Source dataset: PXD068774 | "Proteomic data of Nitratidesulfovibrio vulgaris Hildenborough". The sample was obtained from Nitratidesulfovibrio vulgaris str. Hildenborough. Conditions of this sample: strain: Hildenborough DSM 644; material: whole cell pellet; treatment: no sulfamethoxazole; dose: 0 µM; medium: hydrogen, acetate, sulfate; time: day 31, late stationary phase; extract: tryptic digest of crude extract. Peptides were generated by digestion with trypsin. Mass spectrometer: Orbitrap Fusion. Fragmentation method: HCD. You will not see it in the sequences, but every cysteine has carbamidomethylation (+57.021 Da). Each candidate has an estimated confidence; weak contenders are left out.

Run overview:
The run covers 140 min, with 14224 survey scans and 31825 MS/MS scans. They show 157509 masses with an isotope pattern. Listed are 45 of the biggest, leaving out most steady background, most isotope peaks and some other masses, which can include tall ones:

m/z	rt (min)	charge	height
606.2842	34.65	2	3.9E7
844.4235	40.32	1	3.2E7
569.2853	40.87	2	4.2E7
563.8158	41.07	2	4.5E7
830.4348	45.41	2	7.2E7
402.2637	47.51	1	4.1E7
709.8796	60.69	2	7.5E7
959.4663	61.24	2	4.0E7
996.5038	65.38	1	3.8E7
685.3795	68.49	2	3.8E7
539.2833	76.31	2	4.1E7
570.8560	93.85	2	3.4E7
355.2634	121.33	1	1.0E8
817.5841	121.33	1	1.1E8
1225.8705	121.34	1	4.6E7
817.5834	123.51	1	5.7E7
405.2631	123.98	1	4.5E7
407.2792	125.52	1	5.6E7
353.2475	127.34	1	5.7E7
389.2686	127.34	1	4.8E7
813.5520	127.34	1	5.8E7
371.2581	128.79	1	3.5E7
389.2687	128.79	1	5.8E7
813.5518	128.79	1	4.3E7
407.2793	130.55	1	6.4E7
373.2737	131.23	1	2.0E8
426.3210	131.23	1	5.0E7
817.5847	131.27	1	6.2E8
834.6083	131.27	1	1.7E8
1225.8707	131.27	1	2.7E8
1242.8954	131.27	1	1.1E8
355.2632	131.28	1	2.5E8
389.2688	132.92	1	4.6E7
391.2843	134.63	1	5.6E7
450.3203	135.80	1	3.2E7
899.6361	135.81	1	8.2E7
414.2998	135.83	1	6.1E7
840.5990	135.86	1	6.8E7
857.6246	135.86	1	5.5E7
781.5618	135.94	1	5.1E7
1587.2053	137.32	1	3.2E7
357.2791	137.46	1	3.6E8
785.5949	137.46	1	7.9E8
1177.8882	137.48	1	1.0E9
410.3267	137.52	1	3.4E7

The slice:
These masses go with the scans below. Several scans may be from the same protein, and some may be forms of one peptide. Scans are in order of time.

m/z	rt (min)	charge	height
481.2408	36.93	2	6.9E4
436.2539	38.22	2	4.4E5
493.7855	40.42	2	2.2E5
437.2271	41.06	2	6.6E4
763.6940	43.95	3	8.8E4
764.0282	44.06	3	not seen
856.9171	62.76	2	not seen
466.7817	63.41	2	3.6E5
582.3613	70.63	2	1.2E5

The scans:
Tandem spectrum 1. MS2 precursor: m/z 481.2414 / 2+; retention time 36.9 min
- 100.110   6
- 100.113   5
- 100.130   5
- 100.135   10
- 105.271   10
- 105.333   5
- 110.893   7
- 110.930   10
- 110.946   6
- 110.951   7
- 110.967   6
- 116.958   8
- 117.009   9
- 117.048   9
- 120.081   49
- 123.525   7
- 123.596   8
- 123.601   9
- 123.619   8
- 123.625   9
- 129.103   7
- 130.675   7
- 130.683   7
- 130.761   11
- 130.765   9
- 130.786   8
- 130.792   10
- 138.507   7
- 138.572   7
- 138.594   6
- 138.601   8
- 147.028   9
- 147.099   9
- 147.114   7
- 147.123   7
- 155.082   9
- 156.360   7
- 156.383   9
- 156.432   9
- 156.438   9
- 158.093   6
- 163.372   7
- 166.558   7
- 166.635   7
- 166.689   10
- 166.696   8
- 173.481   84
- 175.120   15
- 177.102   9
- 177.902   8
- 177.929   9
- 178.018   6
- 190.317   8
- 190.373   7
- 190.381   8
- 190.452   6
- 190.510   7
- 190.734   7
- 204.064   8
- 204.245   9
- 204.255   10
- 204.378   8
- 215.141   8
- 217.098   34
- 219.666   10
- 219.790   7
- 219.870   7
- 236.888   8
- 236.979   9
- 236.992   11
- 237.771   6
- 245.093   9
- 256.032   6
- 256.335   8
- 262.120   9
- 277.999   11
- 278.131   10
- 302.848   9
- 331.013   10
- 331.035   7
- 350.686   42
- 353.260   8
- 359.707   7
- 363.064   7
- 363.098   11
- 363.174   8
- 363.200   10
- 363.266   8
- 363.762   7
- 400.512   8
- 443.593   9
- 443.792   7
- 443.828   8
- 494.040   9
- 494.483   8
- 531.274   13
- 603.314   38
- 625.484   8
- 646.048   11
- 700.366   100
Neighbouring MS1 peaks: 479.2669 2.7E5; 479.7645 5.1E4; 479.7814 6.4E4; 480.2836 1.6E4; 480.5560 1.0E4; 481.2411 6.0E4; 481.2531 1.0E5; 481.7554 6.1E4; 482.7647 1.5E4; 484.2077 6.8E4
Fragment ions: y1 +R 175.120, y5 603.314, y6 +P 700.366, y6++ 350.686, b2 +FN 262.120, y1-NH3 158.093, b2-NH3 245.093, Imm-F 120.081
ID: FNPGELER (80%); else anything else (20%)

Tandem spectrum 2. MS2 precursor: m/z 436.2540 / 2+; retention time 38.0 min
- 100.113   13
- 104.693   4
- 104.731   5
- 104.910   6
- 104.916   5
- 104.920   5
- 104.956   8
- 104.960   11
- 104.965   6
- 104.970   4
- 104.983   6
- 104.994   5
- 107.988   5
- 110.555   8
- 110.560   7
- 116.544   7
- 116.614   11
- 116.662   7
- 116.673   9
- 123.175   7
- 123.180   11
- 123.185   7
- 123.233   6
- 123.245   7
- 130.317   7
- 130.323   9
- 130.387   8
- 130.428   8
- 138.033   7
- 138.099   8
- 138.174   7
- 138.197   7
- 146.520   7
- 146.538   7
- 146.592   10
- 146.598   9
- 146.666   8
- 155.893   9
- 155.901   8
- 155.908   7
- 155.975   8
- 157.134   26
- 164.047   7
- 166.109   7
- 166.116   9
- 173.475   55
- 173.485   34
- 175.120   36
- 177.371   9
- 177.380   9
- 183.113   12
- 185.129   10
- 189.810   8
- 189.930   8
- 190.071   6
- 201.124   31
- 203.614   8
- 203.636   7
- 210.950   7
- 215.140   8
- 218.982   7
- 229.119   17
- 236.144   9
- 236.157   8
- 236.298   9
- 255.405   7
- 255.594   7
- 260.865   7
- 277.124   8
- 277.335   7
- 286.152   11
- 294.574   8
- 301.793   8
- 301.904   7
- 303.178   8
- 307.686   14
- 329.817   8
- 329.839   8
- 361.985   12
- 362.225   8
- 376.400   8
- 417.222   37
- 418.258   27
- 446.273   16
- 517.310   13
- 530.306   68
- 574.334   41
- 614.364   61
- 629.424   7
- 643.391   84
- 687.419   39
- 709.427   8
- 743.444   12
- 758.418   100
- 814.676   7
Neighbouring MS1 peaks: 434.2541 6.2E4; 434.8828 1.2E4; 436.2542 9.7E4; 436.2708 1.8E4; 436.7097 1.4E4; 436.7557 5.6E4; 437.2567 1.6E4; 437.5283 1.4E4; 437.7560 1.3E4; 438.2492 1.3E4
Fragment ions: y1 +R 175.120, y2 +Q 303.178, y3 +N 417.222, y4 +L 530.306, y5 +I 643.391, y6 +D 758.418, b2 +ID 229.119, y2-NH3 286.152, a2 201.124
ID: IDILNQR (99%)

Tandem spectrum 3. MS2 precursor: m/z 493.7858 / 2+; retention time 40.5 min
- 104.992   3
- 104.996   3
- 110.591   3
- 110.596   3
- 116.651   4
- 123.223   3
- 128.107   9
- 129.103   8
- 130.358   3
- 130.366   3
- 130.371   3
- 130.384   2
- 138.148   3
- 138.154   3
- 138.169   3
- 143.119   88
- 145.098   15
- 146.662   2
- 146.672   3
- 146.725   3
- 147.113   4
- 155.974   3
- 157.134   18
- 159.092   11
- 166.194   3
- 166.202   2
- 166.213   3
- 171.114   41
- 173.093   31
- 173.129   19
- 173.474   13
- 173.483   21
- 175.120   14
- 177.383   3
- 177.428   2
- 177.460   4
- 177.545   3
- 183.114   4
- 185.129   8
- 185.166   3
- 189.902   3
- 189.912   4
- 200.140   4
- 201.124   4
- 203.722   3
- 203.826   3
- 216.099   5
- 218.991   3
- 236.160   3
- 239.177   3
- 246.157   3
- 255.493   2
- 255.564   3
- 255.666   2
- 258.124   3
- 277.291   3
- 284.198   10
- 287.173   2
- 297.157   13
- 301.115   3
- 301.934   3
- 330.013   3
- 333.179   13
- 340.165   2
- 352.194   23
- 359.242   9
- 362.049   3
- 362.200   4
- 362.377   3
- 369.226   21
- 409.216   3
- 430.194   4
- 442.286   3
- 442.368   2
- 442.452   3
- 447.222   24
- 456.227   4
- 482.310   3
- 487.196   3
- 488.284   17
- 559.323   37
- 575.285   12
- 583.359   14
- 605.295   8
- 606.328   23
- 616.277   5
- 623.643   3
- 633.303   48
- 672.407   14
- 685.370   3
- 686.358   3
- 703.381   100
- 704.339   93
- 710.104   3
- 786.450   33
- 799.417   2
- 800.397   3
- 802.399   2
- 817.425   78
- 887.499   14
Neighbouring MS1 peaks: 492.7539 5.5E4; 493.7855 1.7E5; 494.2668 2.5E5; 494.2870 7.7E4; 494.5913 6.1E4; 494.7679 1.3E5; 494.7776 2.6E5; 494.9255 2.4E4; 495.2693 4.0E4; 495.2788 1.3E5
Fragment ions: y1 +R 175.120, y2 +A 246.157, y3 +L 359.242, y4 +E 488.284, y5 +A 559.323, y6 +L 672.407, y7 +N 786.450, y8 +T 887.499, b2 +VT 201.124, b2-H2O 183.114, b3-H2O 297.157, a2 173.129, a3 287.173
ID: VTNLAELAR (99%)
Further peaks fit a co-eluting peptide: AVIAWNGEK [z=2] - y1 147.113, b2 171.114, b3 284.198, y3 333.179, y4 447.222, y5 633.303, y6 704.339, y7 817.425

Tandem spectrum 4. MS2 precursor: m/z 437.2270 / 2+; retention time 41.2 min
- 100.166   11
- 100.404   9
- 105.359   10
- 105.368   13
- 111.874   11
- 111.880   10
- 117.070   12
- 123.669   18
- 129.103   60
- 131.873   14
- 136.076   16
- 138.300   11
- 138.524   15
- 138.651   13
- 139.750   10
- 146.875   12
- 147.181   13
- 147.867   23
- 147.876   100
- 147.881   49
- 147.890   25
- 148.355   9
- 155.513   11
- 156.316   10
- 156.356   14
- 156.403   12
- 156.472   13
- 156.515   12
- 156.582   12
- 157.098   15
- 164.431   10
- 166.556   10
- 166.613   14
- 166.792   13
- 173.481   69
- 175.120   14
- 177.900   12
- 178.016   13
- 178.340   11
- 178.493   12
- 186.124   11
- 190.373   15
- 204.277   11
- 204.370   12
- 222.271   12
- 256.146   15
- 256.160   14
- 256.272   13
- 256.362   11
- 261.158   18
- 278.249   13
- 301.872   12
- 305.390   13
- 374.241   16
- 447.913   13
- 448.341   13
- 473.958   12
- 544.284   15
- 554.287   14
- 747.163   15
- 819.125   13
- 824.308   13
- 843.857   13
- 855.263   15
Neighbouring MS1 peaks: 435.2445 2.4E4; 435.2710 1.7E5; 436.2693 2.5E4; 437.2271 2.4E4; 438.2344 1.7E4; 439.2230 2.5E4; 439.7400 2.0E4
Fragment ions: none made
ID: no peptide assigned

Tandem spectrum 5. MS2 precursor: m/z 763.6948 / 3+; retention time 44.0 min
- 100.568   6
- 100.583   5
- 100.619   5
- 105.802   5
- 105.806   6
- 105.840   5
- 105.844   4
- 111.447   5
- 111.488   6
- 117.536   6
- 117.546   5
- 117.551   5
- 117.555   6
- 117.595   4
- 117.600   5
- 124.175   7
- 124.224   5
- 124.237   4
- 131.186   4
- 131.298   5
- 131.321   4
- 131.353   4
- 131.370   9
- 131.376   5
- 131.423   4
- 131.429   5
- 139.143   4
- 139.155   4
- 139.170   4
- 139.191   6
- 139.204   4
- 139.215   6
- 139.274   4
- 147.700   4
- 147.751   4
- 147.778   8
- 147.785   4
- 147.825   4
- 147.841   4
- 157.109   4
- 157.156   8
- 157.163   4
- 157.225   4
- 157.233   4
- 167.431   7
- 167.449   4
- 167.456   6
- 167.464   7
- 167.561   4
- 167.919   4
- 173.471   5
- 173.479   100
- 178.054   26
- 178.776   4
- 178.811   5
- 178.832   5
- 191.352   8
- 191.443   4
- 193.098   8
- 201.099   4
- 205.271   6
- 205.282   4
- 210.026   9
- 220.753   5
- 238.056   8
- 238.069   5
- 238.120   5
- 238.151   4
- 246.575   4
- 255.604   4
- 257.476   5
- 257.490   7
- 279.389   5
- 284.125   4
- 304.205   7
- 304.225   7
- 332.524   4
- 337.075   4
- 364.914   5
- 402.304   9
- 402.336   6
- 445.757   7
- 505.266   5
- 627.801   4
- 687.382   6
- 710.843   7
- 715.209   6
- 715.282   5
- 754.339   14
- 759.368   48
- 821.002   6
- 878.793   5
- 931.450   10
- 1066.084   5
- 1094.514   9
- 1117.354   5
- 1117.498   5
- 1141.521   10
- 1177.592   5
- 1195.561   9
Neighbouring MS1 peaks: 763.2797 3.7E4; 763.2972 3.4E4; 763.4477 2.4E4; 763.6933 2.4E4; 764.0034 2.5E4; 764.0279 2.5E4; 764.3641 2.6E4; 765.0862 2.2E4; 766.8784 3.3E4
Fragment ions: y7 687.382, y9 +DE 931.450, y13++ 710.843, y14++ +P 759.368, b11 1094.514, b12 +T 1195.561, y1-H2O 157.109, b8-H2O 754.339
ID: QTSPADTAPPQTYDEGLEGGVR (90%)

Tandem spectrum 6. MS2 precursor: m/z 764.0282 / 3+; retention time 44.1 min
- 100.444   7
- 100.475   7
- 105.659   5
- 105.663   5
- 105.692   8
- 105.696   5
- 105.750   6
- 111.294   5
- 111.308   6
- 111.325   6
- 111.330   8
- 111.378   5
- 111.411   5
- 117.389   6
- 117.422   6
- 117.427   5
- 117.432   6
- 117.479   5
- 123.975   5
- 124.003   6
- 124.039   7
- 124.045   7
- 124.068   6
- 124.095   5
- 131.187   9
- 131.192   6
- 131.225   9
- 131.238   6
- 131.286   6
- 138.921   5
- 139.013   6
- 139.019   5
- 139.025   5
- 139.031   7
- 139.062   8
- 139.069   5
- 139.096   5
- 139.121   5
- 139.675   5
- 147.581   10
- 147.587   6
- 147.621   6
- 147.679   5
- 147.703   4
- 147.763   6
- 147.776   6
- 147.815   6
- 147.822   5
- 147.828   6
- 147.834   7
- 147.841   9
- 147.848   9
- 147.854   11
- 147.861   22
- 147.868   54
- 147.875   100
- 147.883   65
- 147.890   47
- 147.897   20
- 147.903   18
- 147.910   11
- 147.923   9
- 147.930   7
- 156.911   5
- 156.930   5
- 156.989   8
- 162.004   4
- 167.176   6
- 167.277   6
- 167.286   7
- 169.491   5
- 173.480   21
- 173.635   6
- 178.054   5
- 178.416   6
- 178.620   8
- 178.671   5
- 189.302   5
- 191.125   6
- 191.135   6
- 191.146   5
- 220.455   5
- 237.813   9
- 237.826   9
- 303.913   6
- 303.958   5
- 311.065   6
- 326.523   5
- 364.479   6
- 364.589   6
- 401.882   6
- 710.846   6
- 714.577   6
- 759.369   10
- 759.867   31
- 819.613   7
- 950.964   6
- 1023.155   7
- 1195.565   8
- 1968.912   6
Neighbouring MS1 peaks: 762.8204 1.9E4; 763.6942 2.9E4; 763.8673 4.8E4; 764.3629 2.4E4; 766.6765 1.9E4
Fragment ions: y13++ 710.846, y14++ +P 759.369, b12 1195.565, y14++ 13C 759.867
ID: QTSPADTAPPQTYDEGLEGGVR via the M+1 peak (55%); else anything else (45%)

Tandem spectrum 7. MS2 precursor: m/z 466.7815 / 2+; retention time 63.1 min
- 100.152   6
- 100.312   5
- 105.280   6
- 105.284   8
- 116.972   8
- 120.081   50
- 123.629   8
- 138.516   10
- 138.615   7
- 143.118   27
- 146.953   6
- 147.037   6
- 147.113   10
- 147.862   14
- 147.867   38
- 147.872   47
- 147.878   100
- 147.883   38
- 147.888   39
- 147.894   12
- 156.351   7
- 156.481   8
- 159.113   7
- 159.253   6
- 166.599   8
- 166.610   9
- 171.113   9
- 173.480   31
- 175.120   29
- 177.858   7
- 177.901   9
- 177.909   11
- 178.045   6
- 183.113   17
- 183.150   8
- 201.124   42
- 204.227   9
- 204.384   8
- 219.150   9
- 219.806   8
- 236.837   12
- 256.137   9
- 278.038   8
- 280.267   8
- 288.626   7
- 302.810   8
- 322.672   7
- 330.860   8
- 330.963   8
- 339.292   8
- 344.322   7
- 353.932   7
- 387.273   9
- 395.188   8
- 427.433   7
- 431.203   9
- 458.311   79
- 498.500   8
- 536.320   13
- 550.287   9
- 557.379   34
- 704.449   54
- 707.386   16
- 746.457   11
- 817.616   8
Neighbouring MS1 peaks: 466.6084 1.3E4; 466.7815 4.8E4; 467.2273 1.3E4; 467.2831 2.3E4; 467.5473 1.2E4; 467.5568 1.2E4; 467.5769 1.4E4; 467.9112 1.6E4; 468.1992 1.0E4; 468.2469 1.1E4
Fragment ions: y1 +R 175.120, y3 +VL 387.273, y4 +A 458.311, y5 +V 557.379, y6 +F 704.449, a2 201.124, Imm-F 120.081
ID: EVFVAVLR (98%)

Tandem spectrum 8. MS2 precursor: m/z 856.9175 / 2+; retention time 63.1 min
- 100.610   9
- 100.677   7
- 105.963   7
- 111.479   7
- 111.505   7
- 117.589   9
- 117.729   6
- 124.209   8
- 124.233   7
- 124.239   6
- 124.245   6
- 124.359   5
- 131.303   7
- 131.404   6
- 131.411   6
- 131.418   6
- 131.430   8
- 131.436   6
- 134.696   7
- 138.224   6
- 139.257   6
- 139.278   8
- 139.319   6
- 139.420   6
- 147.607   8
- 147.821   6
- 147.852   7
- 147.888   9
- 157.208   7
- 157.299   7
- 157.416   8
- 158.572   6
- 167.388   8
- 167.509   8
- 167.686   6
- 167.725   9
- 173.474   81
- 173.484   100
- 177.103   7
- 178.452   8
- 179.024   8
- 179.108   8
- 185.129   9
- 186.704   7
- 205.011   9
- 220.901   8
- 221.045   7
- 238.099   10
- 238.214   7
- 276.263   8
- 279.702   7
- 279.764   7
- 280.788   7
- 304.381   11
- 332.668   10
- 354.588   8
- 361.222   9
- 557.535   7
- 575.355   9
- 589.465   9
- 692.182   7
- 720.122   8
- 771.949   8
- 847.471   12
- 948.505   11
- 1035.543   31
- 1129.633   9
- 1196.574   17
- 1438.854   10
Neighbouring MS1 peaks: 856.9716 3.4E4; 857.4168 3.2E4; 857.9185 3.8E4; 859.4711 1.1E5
Fragment ions: y3 +SVR 361.222, y5 +TL 575.355, y8 +SGQ 847.471, y9 +T 948.505, y10 +S 1035.543, b2 +AL 185.129
ID: ALGFECSTSGQTLSVR (90%)

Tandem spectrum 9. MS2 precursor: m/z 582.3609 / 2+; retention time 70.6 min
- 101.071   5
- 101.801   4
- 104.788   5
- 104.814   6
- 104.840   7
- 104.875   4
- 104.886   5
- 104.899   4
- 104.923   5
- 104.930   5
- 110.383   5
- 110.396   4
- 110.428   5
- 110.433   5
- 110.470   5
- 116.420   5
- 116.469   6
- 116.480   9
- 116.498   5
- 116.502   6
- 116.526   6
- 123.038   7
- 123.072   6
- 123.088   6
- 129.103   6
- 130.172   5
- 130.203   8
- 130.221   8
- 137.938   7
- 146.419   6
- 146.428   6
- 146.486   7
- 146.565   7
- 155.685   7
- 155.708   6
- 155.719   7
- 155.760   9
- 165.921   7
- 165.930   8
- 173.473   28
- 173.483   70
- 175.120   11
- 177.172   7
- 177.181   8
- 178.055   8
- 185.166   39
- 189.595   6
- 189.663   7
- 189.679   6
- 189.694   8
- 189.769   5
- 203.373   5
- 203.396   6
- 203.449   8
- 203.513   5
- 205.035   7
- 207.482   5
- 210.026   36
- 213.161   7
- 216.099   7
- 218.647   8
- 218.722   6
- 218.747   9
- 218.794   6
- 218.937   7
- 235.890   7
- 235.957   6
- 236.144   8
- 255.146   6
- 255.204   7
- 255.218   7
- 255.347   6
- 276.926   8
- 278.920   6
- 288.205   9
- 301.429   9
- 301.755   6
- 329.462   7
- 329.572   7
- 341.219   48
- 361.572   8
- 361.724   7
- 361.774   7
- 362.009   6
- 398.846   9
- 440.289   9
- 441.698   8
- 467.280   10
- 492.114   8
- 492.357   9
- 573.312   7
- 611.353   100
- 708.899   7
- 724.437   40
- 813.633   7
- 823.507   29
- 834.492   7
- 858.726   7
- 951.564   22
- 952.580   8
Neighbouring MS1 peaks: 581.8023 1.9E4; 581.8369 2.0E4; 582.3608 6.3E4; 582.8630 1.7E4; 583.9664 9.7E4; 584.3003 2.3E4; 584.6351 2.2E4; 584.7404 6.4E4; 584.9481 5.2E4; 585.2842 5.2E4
Fragment ions: y1 +R 175.120, y2 +L 288.205, y5 +PPE 611.353, y6 +L 724.437, y7 +V 823.507, y8 +Q 951.564, b2 +VI 213.161, b3 +Q 341.219, b4 +V 440.289, y8-H2O++ 467.280, a2 185.166, Imm-Q 101.071
ID: VIQVLPPELR (99%)

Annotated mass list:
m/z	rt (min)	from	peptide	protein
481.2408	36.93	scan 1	FNPGELER (uncertain)	mutL, if the peptide is right
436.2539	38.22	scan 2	IDILNQR	divIVA
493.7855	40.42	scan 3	VTNLAELAR	mutL
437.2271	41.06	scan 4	unknown	-
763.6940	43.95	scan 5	QTSPADTAPPQTYDEGLEGGVR	mutL
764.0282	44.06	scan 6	QTSPADTAPPQTYDEGLEGGVR via the M+1 peak (uncertain)	mutL, if the peptide is right
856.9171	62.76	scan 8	ALGFECSTSGQTLSVR	mutL
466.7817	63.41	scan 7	EVFVAVLR	mutL
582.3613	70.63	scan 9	VIQVLPPELR	mutL

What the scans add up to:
- Scans 3, 5, 7, 8 and 9: 5 peptides of DNA mismatch repair protein MutL (mutL, Q72ET5). These scans cover residues 12-21, 90-98, 325-332, 541-562 and 640-655 of its 744 residues. Scans 1 and 6 may belong here too.